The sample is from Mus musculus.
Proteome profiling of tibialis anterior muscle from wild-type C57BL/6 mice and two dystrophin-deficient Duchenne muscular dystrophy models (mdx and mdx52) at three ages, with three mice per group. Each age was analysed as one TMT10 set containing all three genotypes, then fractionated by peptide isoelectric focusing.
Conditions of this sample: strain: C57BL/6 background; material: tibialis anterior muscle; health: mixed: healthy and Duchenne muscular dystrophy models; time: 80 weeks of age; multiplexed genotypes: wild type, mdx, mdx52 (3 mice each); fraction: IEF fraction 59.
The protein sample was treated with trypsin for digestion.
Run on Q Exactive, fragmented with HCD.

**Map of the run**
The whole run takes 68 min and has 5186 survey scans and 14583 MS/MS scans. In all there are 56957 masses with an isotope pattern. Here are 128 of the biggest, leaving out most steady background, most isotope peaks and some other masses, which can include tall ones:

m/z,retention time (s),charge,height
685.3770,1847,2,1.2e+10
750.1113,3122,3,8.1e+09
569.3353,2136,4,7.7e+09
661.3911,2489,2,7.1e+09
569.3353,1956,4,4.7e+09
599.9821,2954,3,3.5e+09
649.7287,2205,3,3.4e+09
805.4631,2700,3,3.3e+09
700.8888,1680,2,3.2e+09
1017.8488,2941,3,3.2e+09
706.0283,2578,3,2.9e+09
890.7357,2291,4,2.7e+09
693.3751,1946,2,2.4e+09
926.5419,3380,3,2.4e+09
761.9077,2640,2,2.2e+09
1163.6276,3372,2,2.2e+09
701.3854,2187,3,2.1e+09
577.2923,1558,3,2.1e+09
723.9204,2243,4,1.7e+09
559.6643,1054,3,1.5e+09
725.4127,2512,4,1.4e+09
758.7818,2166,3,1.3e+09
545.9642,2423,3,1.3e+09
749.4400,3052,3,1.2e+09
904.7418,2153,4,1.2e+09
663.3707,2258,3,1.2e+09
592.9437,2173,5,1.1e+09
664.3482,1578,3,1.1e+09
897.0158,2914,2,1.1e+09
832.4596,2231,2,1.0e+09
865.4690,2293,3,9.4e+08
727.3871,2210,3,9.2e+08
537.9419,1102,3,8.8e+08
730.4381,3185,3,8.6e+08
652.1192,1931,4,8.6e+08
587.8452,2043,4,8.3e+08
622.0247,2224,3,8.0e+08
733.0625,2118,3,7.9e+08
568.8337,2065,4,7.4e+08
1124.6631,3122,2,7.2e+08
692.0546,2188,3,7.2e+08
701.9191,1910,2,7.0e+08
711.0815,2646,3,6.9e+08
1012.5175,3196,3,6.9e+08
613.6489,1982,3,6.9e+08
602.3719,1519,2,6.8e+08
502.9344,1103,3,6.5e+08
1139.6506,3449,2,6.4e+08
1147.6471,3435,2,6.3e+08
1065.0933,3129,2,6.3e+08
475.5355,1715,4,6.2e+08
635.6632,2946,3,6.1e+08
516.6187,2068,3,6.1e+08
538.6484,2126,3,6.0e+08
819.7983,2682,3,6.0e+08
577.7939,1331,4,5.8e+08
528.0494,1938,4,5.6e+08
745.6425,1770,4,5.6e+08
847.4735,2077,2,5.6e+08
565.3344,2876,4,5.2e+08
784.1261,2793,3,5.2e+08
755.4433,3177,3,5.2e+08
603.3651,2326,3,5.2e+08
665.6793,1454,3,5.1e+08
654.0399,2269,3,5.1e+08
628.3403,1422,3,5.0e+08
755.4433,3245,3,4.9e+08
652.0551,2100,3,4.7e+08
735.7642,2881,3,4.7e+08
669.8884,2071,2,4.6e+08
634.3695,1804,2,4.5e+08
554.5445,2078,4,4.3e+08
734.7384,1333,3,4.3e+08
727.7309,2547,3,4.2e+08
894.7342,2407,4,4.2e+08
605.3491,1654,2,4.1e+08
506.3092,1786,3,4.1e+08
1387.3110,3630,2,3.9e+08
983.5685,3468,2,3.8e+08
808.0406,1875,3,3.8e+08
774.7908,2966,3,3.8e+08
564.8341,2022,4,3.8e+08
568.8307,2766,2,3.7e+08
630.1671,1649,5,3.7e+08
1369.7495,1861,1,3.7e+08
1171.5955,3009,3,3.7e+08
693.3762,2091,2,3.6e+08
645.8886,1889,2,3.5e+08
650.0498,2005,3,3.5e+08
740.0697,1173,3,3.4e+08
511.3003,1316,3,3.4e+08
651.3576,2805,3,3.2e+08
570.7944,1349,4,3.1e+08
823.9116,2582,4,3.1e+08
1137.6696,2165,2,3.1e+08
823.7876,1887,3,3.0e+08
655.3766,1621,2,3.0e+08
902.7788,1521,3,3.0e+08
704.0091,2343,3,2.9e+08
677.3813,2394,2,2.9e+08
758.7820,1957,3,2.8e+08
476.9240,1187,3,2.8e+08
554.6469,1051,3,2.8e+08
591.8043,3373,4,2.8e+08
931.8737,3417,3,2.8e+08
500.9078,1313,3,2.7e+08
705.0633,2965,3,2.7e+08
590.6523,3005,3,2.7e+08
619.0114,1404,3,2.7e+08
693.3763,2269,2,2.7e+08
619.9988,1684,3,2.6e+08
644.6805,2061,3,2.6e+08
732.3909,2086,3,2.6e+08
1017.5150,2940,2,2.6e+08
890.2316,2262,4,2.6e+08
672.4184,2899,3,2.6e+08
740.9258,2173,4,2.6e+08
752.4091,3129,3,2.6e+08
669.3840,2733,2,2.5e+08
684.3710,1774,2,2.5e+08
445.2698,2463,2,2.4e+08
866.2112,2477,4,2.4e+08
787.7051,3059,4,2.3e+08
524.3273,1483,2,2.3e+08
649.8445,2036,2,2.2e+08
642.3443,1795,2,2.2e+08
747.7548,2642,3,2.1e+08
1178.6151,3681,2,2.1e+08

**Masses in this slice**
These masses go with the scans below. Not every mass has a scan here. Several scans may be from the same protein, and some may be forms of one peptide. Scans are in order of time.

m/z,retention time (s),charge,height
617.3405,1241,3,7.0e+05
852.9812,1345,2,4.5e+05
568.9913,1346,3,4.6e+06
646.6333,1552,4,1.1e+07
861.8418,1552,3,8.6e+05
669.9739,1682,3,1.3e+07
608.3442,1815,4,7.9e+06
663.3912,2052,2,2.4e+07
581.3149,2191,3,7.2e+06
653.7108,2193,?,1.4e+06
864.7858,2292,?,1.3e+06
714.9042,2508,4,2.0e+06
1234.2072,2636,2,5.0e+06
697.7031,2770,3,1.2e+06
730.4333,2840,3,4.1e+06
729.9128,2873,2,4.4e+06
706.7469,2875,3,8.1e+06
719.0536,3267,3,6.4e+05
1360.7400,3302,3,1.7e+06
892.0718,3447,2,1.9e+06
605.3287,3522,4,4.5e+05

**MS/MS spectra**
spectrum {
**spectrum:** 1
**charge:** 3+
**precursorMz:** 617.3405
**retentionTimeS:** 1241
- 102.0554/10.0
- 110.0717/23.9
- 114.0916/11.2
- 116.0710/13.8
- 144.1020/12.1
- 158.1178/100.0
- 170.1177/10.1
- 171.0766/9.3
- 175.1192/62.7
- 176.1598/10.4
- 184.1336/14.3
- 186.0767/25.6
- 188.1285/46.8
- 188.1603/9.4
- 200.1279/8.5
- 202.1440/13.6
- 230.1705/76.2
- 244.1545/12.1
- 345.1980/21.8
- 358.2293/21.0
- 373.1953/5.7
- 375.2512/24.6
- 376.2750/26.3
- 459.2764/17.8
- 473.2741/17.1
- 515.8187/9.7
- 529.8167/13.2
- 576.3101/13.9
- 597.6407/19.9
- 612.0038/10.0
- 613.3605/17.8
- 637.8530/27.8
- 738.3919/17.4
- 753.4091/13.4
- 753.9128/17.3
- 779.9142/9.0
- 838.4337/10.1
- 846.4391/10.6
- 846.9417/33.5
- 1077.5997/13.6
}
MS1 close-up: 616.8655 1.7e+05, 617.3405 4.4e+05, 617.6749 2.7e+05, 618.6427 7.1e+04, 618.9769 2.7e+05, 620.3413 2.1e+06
Labelled peaks: 102.0554 = imm(E), 175.1192 = y1, 230.1705 = cleaved tag, 345.1980 = b1, 473.2741 = b4^2, 529.8167 = b5^2, 576.3101 = y5, 637.8530 = b7^2, 738.3919 = b9^2, 753.4091 = y11^2, 753.9128 = y11^2 iso1, 779.9142 = b10-H2O^2
Potential peptides:
#1 (tmt)-N(deam)NK(tmt)ELSESNTVR (confidence 98%)
Source protein: Titin (Ttn, A2ASS6)

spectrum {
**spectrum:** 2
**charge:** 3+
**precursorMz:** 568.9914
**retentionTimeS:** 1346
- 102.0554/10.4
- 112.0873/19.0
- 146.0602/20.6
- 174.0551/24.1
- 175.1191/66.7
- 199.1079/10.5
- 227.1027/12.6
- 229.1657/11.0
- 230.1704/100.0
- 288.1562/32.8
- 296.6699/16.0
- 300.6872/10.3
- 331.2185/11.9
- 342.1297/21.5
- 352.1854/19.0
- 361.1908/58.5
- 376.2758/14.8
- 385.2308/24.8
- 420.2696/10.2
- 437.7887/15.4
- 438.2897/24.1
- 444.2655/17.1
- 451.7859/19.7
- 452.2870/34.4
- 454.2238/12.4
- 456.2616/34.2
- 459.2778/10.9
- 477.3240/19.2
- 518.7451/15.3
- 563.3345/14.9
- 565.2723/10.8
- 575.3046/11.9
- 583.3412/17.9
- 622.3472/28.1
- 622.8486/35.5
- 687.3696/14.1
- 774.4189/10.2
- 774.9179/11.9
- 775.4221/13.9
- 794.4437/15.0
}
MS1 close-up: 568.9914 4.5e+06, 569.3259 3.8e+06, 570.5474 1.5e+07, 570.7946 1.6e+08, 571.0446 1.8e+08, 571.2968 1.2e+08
Labelled peaks: 102.0554 = imm(E), 112.0873 = imm(R-NH3), 230.1704 = cleaved tag, 300.6872 = b3^2, 376.2758 = y1, 444.2655 = b2, 456.2616 = b6^2, 477.3240 = y2, 583.3412 = b3-NH3, 622.3472 = y9-H2O^2, 622.8486 = y9-H2O^2 iso1, 794.4437 = y5
Potential peptides:
#1 (tmt)-VDRPVDTSETK(tmt) (confidence 99%)
Source protein: Titin (Ttn, A2ASS6)

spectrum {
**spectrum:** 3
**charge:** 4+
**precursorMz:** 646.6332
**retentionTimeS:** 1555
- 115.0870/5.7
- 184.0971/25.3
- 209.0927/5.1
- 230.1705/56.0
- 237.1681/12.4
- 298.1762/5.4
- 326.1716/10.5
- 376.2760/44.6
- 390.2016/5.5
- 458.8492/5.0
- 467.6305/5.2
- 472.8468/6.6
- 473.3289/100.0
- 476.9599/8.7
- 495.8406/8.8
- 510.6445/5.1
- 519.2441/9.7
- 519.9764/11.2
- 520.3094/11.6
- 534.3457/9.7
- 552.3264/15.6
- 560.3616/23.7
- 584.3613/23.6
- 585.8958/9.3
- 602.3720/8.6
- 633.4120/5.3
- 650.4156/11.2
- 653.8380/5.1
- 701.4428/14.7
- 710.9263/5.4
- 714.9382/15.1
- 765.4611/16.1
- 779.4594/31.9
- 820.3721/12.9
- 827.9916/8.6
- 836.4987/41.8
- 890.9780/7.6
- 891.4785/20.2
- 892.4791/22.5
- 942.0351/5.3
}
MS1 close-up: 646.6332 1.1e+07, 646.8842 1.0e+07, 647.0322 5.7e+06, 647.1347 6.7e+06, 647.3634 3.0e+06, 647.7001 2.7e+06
Labelled peaks: 230.1705 = cleaved tag, 237.1681 = y2^2, 298.1762 = internal-PK(succ)-CO, 326.1716 = internal-PK(succ), 376.2760 = y1, 472.8468 = b2^2, 473.3289 = y2, 476.9599 = b6^3, 519.9764 = b7^3, 520.3094 = b7^3 iso1, 552.3264 = b8^3, 584.3613 = y3-H2O, 585.8958 = b4^2, 602.3720 = y3, 650.4156 = b5^2, 701.4428 = y4, 714.9382 = b6^2, 779.4594 = b7^2, 827.9916 = b8^2, 942.0351 = b9^2
Potential peptides:
#1 (tmt)-K(tmt)K(tmt)PEEEEPK(succ)VEPK(tmt) (confidence 90%)
Source protein: Titin (Ttn, A2ASS6)

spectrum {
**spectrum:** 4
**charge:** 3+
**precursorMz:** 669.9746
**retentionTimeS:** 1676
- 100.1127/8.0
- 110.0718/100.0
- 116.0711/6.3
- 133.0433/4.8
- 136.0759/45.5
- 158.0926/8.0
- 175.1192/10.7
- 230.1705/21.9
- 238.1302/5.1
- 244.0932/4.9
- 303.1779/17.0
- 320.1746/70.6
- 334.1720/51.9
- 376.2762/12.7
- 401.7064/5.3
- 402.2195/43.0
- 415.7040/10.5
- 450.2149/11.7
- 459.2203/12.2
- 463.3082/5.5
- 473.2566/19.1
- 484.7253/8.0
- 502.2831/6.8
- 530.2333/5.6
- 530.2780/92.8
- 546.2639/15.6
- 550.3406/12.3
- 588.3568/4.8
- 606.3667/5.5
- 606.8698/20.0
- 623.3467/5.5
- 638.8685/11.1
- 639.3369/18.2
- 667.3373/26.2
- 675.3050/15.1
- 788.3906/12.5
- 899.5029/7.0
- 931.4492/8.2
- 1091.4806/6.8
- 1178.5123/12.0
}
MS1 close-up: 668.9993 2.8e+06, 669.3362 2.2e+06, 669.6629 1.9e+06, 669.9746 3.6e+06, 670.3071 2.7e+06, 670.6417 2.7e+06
Labelled peaks: 110.0718 = imm(H), 133.0433 = imm(C(cam)), 136.0759 = imm(Y), 158.0926 = y1-NH3, 175.1192 = y1, 230.1705 = cleaved tag, 244.0932 = internal-EN, 303.1779 = y3, 334.1720 = b5^2, 402.2195 = b2, 415.7040 = b6^2, 450.2149 = b7-H2O^2, 459.2203 = b7^2, 473.2566 = b3, 502.2831 = a4, 530.2333 = b8-H2O^2, 530.2780 = b4, 546.2639 = y5, 667.3373 = b5, 675.3050 = y6, 788.3906 = y7, 931.4492 = y8, 1091.4806 = y9, 1178.5123 = y10
Potential peptides:
#1 (tmt)-GDAGHYSC(cam)E(me)IENEAGR (confidence 90%)
Source protein: Titin (Ttn, A2ASS6)

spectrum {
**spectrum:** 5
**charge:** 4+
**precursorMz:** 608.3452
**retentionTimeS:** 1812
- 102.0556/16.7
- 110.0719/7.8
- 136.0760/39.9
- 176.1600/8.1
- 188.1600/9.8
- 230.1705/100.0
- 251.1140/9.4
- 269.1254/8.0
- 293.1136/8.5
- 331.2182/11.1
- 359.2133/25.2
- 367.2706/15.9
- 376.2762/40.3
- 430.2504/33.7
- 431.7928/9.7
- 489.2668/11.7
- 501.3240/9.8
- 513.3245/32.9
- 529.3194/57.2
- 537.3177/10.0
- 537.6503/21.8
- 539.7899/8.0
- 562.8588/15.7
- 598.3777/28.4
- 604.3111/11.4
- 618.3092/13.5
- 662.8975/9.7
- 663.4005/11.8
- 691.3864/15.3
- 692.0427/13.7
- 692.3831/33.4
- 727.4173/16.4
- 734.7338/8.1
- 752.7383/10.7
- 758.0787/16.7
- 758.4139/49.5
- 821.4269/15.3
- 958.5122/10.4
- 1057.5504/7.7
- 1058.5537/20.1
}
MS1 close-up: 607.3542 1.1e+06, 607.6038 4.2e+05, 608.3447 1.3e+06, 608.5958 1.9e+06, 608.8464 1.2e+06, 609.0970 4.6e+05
Labelled peaks: 102.0556 = imm(E), 136.0760 = imm(Y), 230.1705 = cleaved tag, 293.1136 = internal-YE, 331.2182 = a1, 359.2133 = b1, 367.2706 = y2^2, 376.2762 = y1, 430.2504 = b2, 431.7928 = y3^2, 489.2668 = b6^2, 501.3240 = a3, 513.3245 = y4^2, 529.3194 = b3, 537.3177 = y9^3, 562.8588 = y5^2, 598.3777 = y6^2, 618.3092 = b8^2, 662.8975 = y7^2, 663.4005 = y7^2 iso1, 691.3864 = y13^3, 692.3831 = b4, 727.4173 = y8^2, 821.4269 = b5
Potential peptides:
#1 (tmt)-EAVYEREEAVYEK(tmt)K(tmt) (confidence 99%)
Source protein: Titin (Ttn, A2ASS6)

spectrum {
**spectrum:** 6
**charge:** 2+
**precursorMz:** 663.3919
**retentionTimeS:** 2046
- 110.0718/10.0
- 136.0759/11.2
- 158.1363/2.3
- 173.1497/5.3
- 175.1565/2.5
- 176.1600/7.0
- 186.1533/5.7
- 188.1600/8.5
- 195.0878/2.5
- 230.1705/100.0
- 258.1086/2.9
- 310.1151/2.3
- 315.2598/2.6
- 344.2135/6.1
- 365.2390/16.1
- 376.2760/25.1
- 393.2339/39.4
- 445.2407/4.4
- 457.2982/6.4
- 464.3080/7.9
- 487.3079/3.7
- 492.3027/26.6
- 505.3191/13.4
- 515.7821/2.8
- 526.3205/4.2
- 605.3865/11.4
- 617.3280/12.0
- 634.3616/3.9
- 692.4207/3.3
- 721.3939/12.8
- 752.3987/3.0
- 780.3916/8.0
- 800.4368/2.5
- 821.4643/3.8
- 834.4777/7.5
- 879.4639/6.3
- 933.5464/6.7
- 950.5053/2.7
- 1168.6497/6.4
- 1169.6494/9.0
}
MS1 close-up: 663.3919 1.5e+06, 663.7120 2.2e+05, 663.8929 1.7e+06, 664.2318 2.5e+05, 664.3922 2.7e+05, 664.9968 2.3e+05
Labelled peaks: 136.0759 = imm(Y), 230.1705 = cleaved tag, 365.2390 = a1, 376.2760 = y1, 393.2339 = b1, 464.3080 = a2, 487.3079 = y2-H2O, 492.3027 = b2, 505.3191 = y2, 605.3865 = b3, 634.3616 = y3, 692.4207 = b4, 721.3939 = y4, 821.4643 = b5, 834.4777 = y5, 933.5464 = y6, 950.5053 = b6
Potential peptides:
#1 (tmt)-YVISEEK(tmt) (confidence 99%)
Source protein: a variant or close relative of Titin (Ttn, A2ASS6)

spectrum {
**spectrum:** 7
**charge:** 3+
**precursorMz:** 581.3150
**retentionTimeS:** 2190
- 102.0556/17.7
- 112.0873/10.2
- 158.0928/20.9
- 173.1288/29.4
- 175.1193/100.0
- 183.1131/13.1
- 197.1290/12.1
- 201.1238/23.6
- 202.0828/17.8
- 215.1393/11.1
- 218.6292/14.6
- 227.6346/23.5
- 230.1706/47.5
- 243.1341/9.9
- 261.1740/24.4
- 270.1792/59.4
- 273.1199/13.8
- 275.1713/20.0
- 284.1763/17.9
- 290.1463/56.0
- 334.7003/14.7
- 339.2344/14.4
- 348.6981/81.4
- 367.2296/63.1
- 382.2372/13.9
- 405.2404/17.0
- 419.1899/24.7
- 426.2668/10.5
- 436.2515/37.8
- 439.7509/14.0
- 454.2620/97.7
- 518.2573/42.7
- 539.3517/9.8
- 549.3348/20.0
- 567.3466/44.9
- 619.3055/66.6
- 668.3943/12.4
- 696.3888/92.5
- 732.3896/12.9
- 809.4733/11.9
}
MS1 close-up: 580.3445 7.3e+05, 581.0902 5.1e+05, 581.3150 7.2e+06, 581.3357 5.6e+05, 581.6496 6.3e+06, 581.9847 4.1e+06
Labelled peaks: 102.0556 = imm(E), 112.0873 = imm(R-NH3), 158.0928 = y1-NH3, 173.1288 = internal-SL-CO, 175.1193 = y1, 183.1131 = internal-SL-H2O, 197.1290 = internal-LT-H2O, 201.1238 = internal-SL, 202.0828 = internal-SN, 215.1393 = internal-LT, 218.6292 = b2-H2O^2, 227.6346 = b2^2, 230.1706 = cleaved tag, 243.1341 = internal-LE, 273.1199 = y2-NH3, 275.1713 = b3-H2O^2, 284.1763 = b3^2, 290.1463 = y2, 339.2344 = a1, 348.6981 = b4^2, 367.2296 = b1, 405.2404 = b5^2, 419.1899 = y3, 426.2668 = a2, 436.2515 = b2-H2O, 439.7509 = b6-H2O^2, 454.2620 = b2, 518.2573 = y4, 539.3517 = a3, 549.3348 = b3-H2O, 567.3466 = b3, 619.3055 = y5, 668.3943 = a4, 696.3888 = b4, 732.3896 = y6, 809.4733 = b5
Potential peptides:
#1 (tmt)-HSLELSNLTVQ(deam)DR (confidence 99%)
Source protein: Titin (Ttn, A2ASS6)

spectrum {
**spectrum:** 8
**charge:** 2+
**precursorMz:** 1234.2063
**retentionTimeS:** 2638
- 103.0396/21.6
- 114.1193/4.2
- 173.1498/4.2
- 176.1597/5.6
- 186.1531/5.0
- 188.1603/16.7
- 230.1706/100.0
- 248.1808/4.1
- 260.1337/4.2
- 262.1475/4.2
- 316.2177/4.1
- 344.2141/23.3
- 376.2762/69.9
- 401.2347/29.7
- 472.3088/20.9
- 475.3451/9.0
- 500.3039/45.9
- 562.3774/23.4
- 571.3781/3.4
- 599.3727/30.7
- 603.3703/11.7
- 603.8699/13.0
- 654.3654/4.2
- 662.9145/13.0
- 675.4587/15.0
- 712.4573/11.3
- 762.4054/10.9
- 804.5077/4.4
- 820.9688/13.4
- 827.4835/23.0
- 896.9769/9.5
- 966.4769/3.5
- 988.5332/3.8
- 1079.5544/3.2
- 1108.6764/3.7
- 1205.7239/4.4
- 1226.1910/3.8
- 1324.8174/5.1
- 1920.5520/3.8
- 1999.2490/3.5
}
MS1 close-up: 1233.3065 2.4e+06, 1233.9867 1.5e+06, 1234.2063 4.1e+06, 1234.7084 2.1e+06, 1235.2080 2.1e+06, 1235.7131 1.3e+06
Labelled peaks: 230.1706 = cleaved tag, 316.2177 = a1, 344.2141 = b1, 376.2762 = y1, 401.2347 = b2, 472.3088 = a3, 475.3451 = y2, 500.3039 = b3, 562.3774 = y3, 571.3781 = a4, 599.3727 = b4, 675.4587 = y4, 712.4573 = b5, 804.5077 = y5, 820.9688 = y10^2, 827.4835 = b6, 896.9769 = b12^2, 988.5332 = b14-NH3^2, 1324.8174 = y7
Potential peptides:
#1 (tmt)-NGVVLDSNDK(tmt)YEISVK(tmt) (confidence 99%)
Source protein: Titin (Ttn, A2ASS6)

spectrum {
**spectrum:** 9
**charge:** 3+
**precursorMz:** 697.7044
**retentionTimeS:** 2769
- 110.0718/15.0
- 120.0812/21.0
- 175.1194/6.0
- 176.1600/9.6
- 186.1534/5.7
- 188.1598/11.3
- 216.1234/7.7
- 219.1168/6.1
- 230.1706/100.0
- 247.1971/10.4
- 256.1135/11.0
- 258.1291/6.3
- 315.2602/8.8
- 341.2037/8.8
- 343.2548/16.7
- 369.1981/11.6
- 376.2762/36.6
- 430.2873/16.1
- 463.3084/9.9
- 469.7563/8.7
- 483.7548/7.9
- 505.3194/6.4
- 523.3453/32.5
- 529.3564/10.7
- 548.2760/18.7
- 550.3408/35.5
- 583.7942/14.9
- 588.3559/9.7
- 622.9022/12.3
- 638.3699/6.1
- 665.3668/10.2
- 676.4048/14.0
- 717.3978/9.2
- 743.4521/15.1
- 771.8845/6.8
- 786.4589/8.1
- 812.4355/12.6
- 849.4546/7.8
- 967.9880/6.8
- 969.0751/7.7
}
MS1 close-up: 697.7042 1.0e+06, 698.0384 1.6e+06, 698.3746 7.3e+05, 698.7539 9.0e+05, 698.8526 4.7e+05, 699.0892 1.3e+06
Labelled peaks: 120.0812 = imm(F), 230.1706 = cleaved tag, 376.2762 = y1, 463.3084 = y2, 483.7548 = b5^2, 548.2760 = b6^2, 550.3408 = y3, 583.7942 = b7^2, 665.3668 = y4, 812.4355 = y5
Potential peptides:
#1 (tmt)-W(kyn)FRNEEAIFDSSK(tmt) (confidence 85%)
Source protein: Titin (Ttn, A2ASS6)

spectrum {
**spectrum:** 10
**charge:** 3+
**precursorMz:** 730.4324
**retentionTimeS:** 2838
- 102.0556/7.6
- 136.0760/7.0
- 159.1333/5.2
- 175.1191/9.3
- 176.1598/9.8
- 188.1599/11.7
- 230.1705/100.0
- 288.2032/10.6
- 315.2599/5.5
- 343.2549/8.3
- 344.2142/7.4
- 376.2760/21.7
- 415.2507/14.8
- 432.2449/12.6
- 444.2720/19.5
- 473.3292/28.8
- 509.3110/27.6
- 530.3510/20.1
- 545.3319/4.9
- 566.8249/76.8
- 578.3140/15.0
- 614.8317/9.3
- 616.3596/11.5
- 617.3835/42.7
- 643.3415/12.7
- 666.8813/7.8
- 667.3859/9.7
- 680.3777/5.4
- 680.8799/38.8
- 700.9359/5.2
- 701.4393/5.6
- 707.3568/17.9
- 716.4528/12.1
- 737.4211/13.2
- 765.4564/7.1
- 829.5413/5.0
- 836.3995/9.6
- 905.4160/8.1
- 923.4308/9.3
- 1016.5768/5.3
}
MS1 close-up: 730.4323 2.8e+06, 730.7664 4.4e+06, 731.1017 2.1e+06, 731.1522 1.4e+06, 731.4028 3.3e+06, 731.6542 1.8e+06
Labelled peaks: 102.0556 = imm(E), 230.1705 = cleaved tag, 376.2760 = y1, 432.2449 = b1, 473.3292 = y2, 509.3110 = b4^2, 530.3510 = y3, 545.3319 = b2, 566.8249 = b5^2, 616.3596 = b6^2, 617.3835 = y4, 680.8799 = b7^2, 716.4528 = y5, 737.4211 = b8^2, 829.5413 = y6
Potential peptides:
#1 (tmt)-W(ox)LK(tmt)DDVELVSGPK(tmt) (confidence 90%)
Source protein: Titin (Ttn, A2ASS6)

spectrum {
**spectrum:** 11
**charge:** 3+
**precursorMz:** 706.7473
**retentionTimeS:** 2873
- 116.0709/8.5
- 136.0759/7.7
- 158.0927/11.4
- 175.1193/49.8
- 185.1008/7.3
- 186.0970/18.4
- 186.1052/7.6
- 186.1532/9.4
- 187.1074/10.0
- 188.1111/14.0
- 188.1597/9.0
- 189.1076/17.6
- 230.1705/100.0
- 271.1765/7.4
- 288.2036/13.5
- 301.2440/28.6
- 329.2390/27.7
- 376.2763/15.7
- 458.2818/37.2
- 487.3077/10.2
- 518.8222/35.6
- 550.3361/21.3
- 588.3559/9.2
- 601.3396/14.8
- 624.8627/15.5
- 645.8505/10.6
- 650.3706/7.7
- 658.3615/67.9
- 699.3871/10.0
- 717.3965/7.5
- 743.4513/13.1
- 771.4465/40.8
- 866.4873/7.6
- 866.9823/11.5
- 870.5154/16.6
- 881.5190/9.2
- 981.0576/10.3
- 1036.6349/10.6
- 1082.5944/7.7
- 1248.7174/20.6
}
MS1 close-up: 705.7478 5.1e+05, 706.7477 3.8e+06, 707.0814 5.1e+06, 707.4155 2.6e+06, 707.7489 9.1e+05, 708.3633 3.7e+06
Labelled peaks: 136.0759 = imm(Y), 158.0927 = y1-NH3, 175.1193 = y1, 230.1705 = cleaved tag, 271.1765 = y2-NH3, 288.2036 = y2, 301.2440 = a1, 329.2390 = b1, 458.2818 = b2, 487.3077 = internal-K(tmt)E, 518.8222 = y6^2, 550.3361 = y4, 601.3396 = b3, 624.8627 = y8^2, 650.3706 = internal-K(tmt)EY, 658.3615 = b4, 699.3871 = internal-PDK(tmt)E, 743.4513 = a5, 771.4465 = b5, 866.4873 = b11^2, 866.9823 = b11^2 iso1, 870.5154 = b6, 1036.6349 = y6, 1082.5944 = b8, 1248.7174 = y8
Potential peptides:
#1 (tmt)-VEE(me)GIVPDK(tmt)EYVLR (confidence 90%)
Source protein: Titin (Ttn, A2ASS6)

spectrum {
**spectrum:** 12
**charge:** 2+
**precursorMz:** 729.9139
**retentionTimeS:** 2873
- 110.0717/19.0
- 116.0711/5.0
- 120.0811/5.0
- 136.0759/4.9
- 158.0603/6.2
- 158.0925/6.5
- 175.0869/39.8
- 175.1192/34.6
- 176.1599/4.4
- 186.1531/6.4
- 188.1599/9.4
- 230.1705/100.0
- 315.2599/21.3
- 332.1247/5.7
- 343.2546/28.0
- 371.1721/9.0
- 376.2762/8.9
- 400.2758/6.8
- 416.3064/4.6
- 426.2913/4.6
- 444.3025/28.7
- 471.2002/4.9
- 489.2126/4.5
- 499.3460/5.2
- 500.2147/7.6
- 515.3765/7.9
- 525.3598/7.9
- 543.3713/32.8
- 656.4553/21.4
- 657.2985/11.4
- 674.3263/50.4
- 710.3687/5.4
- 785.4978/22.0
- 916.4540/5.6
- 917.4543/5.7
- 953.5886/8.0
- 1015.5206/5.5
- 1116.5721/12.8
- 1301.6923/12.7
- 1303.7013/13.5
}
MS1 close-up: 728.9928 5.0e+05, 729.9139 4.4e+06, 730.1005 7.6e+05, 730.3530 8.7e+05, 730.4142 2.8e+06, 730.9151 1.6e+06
Labelled peaks: 158.0925 = y1-NH3, 175.1192 = y1, 230.1705 = cleaved tag, 315.2599 = a1, 332.1247 = internal-W(ox)E, 343.2546 = b1, 371.1721 = internal-PAW(ox), 416.3064 = a2, 426.2913 = b2-H2O, 444.3025 = b2, 489.2126 = y3-NH3, 500.2147 = internal-EPAW(ox), 515.3765 = a3, 525.3598 = b3-H2O, 543.3713 = b3, 656.4553 = b4, 657.2985 = y5-NH3, 674.3263 = y5, 785.4978 = b5, 916.4540 = y7, 917.4543 = y7 iso1, 953.5886 = b7, 1015.5206 = y8, 1116.5721 = y9
Potential peptides:
#1 (tmt)-LTVIEPAW(ox)ER (confidence 75%)
Source protein: Titin (Ttn, A2ASS6), if the peptide is right

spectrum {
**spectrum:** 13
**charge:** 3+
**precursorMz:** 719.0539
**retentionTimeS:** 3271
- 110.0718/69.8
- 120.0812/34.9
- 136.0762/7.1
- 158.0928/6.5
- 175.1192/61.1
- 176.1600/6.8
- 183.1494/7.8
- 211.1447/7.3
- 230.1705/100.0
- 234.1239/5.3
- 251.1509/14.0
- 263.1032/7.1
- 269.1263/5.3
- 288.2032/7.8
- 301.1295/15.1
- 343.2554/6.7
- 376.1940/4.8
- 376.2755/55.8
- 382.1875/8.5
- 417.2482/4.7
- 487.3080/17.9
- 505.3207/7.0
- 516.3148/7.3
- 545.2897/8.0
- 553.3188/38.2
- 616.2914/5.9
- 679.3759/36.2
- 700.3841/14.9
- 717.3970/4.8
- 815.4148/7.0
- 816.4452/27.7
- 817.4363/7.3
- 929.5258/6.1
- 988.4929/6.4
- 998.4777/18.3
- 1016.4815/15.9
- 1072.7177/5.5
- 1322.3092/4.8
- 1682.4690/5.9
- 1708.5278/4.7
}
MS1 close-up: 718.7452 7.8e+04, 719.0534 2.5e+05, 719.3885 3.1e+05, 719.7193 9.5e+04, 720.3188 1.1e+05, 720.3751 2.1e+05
Labelled peaks: 110.0718 = imm(H), 120.0812 = imm(F), 136.0762 = imm(Y), 158.0928 = y1-NH3, 175.1192 = y1, 183.1494 = internal-PI-CO, 211.1447 = internal-PI, 230.1705 = cleaved tag, 251.1509 = internal-LH, 263.1032 = internal-FD, 301.1295 = internal-HY, 417.2482 = y3, 516.3148 = y4, 553.3188 = b3, 679.3759 = y5, 700.3841 = b4, 815.4148 = b5, 816.4452 = y6, 929.5258 = y7, 988.4929 = a8, 998.4777 = b8-H2O, 1016.4815 = b8
Potential peptides:
#1 (tmt)-PPEFDGGSPILHYVLER (confidence 99%)
Source protein: Titin (Ttn, A2ASS6)

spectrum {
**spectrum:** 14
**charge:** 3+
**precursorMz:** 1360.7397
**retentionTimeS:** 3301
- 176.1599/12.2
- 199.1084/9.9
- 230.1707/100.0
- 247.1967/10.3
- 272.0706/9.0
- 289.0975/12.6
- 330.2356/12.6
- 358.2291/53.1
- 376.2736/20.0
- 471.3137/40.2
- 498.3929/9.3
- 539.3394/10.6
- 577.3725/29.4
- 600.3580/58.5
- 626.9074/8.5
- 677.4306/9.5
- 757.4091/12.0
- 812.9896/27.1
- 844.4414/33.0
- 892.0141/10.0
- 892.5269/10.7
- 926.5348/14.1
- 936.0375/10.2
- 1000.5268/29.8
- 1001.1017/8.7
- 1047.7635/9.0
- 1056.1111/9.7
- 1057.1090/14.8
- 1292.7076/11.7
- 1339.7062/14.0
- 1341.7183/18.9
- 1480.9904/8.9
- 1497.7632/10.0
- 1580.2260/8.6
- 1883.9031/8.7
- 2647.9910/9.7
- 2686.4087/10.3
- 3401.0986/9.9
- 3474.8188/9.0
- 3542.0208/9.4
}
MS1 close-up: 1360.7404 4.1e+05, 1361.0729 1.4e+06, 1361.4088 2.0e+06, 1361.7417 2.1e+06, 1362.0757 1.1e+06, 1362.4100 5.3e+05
Labelled peaks: 199.1084 = internal-TP, 230.1707 = cleaved tag, 289.0975 = internal-QC(cam), 330.2356 = a1, 358.2291 = b1, 376.2736 = y1, 471.3137 = b2, 539.3394 = y2, 577.3725 = b6^2, 600.3580 = b3, 626.9074 = b7^2, 677.4306 = b8^2, 757.4091 = y3, 812.9896 = b11^2, 844.4414 = y4, 892.0141 = b13^2, 926.5348 = b14-H2O^2, 1000.5268 = y6, 1056.1111 = b16^2, 1339.7062 = y9
Potential peptides:
#1 (tmt)-QLEPVK(tmt)VTVGDSASLQC(cam)QLAGTPEIGVSW(diox)YK(tmt) (confidence 90%)
Source protein: Titin (Ttn, A2ASS6)

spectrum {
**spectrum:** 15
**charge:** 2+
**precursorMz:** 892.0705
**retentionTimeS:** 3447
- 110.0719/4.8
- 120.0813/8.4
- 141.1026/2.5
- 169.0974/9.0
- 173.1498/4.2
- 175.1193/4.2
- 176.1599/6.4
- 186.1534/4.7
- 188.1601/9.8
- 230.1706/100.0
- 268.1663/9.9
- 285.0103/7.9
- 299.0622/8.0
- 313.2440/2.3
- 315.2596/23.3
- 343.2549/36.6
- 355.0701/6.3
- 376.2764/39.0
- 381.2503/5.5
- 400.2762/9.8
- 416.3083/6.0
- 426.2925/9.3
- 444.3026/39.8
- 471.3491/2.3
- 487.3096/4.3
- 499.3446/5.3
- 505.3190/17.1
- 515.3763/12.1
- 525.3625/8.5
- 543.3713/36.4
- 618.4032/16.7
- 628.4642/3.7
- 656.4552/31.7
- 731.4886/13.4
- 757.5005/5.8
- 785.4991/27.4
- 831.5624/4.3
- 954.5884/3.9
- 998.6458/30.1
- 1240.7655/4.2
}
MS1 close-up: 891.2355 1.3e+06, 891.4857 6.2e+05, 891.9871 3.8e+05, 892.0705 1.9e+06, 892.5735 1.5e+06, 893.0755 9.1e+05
Labelled peaks: 141.1026 = internal-PA-CO, 169.0974 = internal-PA, 230.1706 = cleaved tag, 268.1663 = internal-PAV, 315.2596 = a1, 343.2549 = b1, 376.2764 = y1, 381.2503 = internal-PAVI, 416.3083 = a2, 426.2925 = b2-H2O, 444.3026 = b2, 487.3096 = y2-H2O, 505.3190 = y2, 515.3763 = a3, 525.3625 = b3-H2O, 543.3713 = b3, 618.4032 = y3, 628.4642 = a4, 656.4552 = b4, 731.4886 = y4, 757.5005 = a5, 785.4991 = b5, 998.6458 = y7, 1240.7655 = y9
Potential peptides:
#1 (tmt)-LTVLEPAVIIEK(tmt) (confidence 99%)
Source protein: Titin (Ttn, A2ASS6)

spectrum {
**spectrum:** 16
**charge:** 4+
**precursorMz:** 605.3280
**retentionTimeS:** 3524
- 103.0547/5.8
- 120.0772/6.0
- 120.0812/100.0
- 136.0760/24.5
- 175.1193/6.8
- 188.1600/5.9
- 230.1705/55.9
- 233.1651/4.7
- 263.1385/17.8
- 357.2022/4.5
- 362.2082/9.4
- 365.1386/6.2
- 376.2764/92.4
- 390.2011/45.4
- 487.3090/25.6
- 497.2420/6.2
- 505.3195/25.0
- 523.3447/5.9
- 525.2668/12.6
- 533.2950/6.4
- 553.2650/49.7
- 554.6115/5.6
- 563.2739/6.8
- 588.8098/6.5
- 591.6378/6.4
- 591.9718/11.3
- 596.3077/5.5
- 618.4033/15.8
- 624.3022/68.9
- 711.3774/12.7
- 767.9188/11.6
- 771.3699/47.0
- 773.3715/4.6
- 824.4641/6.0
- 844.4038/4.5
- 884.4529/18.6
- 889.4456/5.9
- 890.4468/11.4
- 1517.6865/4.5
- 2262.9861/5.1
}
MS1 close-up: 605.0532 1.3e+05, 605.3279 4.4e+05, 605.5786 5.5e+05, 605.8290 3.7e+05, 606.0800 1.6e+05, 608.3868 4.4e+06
Labelled peaks: 120.0812 = imm(F), 136.0760 = imm(Y), 230.1705 = cleaved tag, 362.2082 = a1, 376.2764 = y1, 390.2011 = b1, 487.3090 = y2-H2O, 505.3195 = y2, 525.2668 = a2, 553.2650 = b2, 588.8098 = y8-H2O^2, 596.3077 = a3, 618.4033 = y3, 624.3022 = b3, 711.3774 = y10^2, 767.9188 = y11^2, 771.3699 = b4, 824.4641 = y12^2, 884.4529 = b5
Potential peptides:
#1 (tmt)-C(cam)YAFLLVQEPAQIIEK(tmt) and a calcium ion in place of two protons (+37.947 Da), position not fixed by the fragments (confidence 90%)
Source protein: Titin (Ttn, A2ASS6)

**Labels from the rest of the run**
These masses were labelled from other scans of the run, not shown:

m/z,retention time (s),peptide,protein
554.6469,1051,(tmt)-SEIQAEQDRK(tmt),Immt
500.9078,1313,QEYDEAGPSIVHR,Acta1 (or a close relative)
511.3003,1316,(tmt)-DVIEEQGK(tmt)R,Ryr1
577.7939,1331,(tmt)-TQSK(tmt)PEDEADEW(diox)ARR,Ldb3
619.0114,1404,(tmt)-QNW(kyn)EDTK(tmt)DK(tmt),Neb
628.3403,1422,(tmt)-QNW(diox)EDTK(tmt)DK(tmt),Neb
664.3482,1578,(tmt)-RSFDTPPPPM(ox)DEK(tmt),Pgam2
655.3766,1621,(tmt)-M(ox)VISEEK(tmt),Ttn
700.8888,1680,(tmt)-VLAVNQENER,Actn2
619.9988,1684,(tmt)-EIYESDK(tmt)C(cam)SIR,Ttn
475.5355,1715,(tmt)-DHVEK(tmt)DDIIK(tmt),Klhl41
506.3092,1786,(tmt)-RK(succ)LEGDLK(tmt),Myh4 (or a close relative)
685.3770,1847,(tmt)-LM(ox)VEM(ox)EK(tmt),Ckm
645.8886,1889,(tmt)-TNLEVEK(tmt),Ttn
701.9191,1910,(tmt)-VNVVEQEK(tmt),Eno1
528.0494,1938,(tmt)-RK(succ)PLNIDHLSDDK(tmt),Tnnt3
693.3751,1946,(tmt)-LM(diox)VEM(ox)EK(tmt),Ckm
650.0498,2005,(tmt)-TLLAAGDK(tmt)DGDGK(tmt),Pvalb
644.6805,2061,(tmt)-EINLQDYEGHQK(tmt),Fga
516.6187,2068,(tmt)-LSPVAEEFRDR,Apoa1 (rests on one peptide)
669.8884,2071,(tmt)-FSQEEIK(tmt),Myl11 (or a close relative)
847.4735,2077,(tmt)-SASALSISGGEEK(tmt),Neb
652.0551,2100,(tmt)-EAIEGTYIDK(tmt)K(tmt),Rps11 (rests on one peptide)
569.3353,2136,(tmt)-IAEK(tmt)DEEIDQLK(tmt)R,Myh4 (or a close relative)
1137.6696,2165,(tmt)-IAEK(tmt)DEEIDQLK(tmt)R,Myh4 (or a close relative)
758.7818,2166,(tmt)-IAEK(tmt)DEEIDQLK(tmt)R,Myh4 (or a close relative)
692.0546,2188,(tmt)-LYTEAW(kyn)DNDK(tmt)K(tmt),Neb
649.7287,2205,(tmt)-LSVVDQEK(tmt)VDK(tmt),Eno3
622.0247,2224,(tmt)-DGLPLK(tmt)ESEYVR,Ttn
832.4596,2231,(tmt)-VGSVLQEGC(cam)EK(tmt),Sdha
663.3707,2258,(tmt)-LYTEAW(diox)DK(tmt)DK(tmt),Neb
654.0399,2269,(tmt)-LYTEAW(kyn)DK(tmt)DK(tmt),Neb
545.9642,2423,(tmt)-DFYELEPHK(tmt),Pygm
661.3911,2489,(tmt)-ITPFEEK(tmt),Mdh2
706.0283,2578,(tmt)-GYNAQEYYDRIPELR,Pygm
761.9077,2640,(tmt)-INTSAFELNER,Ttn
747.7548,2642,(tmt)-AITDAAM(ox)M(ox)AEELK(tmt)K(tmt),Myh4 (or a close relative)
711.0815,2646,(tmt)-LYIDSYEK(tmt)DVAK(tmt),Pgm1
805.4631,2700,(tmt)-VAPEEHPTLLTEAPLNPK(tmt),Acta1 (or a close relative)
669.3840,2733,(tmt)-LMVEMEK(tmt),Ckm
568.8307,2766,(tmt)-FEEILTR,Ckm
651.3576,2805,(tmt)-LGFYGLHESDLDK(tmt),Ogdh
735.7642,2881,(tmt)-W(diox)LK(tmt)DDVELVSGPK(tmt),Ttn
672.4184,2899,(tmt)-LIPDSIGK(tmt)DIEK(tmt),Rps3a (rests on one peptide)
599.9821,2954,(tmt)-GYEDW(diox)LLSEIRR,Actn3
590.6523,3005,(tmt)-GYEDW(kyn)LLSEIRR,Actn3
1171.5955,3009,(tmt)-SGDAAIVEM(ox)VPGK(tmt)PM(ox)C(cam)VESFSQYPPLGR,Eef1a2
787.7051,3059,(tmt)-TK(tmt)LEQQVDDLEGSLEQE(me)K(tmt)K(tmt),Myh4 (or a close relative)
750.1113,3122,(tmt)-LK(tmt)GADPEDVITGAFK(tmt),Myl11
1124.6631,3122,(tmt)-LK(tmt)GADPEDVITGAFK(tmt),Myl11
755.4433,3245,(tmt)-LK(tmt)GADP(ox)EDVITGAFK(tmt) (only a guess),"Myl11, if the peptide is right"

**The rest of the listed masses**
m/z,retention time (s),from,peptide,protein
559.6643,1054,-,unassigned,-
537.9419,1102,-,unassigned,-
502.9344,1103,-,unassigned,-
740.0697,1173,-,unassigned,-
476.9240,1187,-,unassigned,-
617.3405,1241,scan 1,(tmt)-N(deam)NK(tmt)ELSESNTVR,Ttn
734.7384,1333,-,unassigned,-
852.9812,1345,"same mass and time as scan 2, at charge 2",(tmt)-VDRPVDTSETK(tmt),Ttn
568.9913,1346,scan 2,(tmt)-VDRPVDTSETK(tmt),Ttn
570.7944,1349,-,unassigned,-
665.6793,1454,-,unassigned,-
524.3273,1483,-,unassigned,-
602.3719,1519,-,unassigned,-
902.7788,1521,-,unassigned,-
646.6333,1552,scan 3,(tmt)-K(tmt)K(tmt)PEEEEPK(succ)VEPK(tmt),Ttn
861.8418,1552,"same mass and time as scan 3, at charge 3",(tmt)-K(tmt)K(tmt)PEEEEPK(succ)VEPK(tmt),Ttn
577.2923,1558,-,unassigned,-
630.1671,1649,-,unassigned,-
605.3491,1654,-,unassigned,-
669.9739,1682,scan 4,(tmt)-GDAGHYSC(cam)E(me)IENEAGR,Ttn
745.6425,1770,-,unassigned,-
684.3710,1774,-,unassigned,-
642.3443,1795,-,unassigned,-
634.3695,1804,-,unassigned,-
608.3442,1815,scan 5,(tmt)-EAVYEREEAVYEK(tmt)K(tmt),Ttn
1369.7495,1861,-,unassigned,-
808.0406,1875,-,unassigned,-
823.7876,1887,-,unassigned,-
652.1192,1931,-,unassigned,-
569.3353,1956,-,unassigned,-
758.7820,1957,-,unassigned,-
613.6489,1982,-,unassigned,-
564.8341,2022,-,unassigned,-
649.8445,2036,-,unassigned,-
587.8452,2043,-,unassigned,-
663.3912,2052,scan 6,(tmt)-YVISEEK(tmt),a variant or close relative of Ttn
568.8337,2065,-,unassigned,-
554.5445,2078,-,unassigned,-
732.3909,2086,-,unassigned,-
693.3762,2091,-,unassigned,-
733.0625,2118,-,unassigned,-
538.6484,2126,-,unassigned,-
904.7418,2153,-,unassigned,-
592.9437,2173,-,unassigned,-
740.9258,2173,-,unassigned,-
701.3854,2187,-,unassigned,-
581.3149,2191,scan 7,(tmt)-HSLELSNLTVQ(deam)DR,Ttn
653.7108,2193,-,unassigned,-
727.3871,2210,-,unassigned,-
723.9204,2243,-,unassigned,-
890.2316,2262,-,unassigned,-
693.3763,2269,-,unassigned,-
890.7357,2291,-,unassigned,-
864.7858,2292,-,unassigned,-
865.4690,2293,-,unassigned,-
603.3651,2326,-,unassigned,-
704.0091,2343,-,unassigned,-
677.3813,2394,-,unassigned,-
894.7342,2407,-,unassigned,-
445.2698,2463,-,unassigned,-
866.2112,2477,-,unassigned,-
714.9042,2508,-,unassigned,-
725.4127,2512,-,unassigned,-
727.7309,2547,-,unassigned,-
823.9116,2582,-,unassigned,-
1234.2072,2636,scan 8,(tmt)-NGVVLDSNDK(tmt)YEISVK(tmt),Ttn
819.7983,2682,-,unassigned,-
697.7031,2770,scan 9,(tmt)-W(kyn)FRNEEAIFDSSK(tmt),Ttn
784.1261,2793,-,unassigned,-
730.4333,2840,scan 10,(tmt)-W(ox)LK(tmt)DDVELVSGPK(tmt),Ttn
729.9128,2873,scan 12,(tmt)-LTVIEPAW(ox)ER (uncertain),"Ttn, if the peptide is right"
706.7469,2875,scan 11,(tmt)-VEE(me)GIVPDK(tmt)EYVLR,Ttn
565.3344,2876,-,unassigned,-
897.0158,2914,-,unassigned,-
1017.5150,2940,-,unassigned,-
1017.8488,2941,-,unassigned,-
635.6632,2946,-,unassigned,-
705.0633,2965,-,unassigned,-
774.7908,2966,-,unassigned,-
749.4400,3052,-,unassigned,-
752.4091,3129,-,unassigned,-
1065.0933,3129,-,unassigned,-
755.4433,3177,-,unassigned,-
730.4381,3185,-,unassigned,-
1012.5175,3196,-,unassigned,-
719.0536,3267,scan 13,(tmt)-PPEFDGGSPILHYVLER,Ttn
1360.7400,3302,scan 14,(tmt)-QLEPVK(tmt)VTVGDSASLQC(cam)QLAGTPEIGVSW(diox)YK(tmt),Ttn
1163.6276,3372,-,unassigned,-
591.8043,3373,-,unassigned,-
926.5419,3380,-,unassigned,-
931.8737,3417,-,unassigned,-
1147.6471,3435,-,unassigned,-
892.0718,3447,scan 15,(tmt)-LTVLEPAVIIEK(tmt),Ttn
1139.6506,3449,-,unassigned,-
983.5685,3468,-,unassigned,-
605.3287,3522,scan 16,(tmt)-C(cam)YAFLLVQEPAQIIEK(tmt) with a calcium ion in place of two protons (+37.947 Da); the site is not settled,Ttn
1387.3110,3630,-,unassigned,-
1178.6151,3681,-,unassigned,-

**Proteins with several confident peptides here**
- Scans 1, 2, 3, 4, 5, 6, 7, 8, 9, 10, 11, 13, 14, 15 and 16: 15 peptides of Titin (Ttn, A2ASS6) or of its close relatives. Scan 12 may belong here too.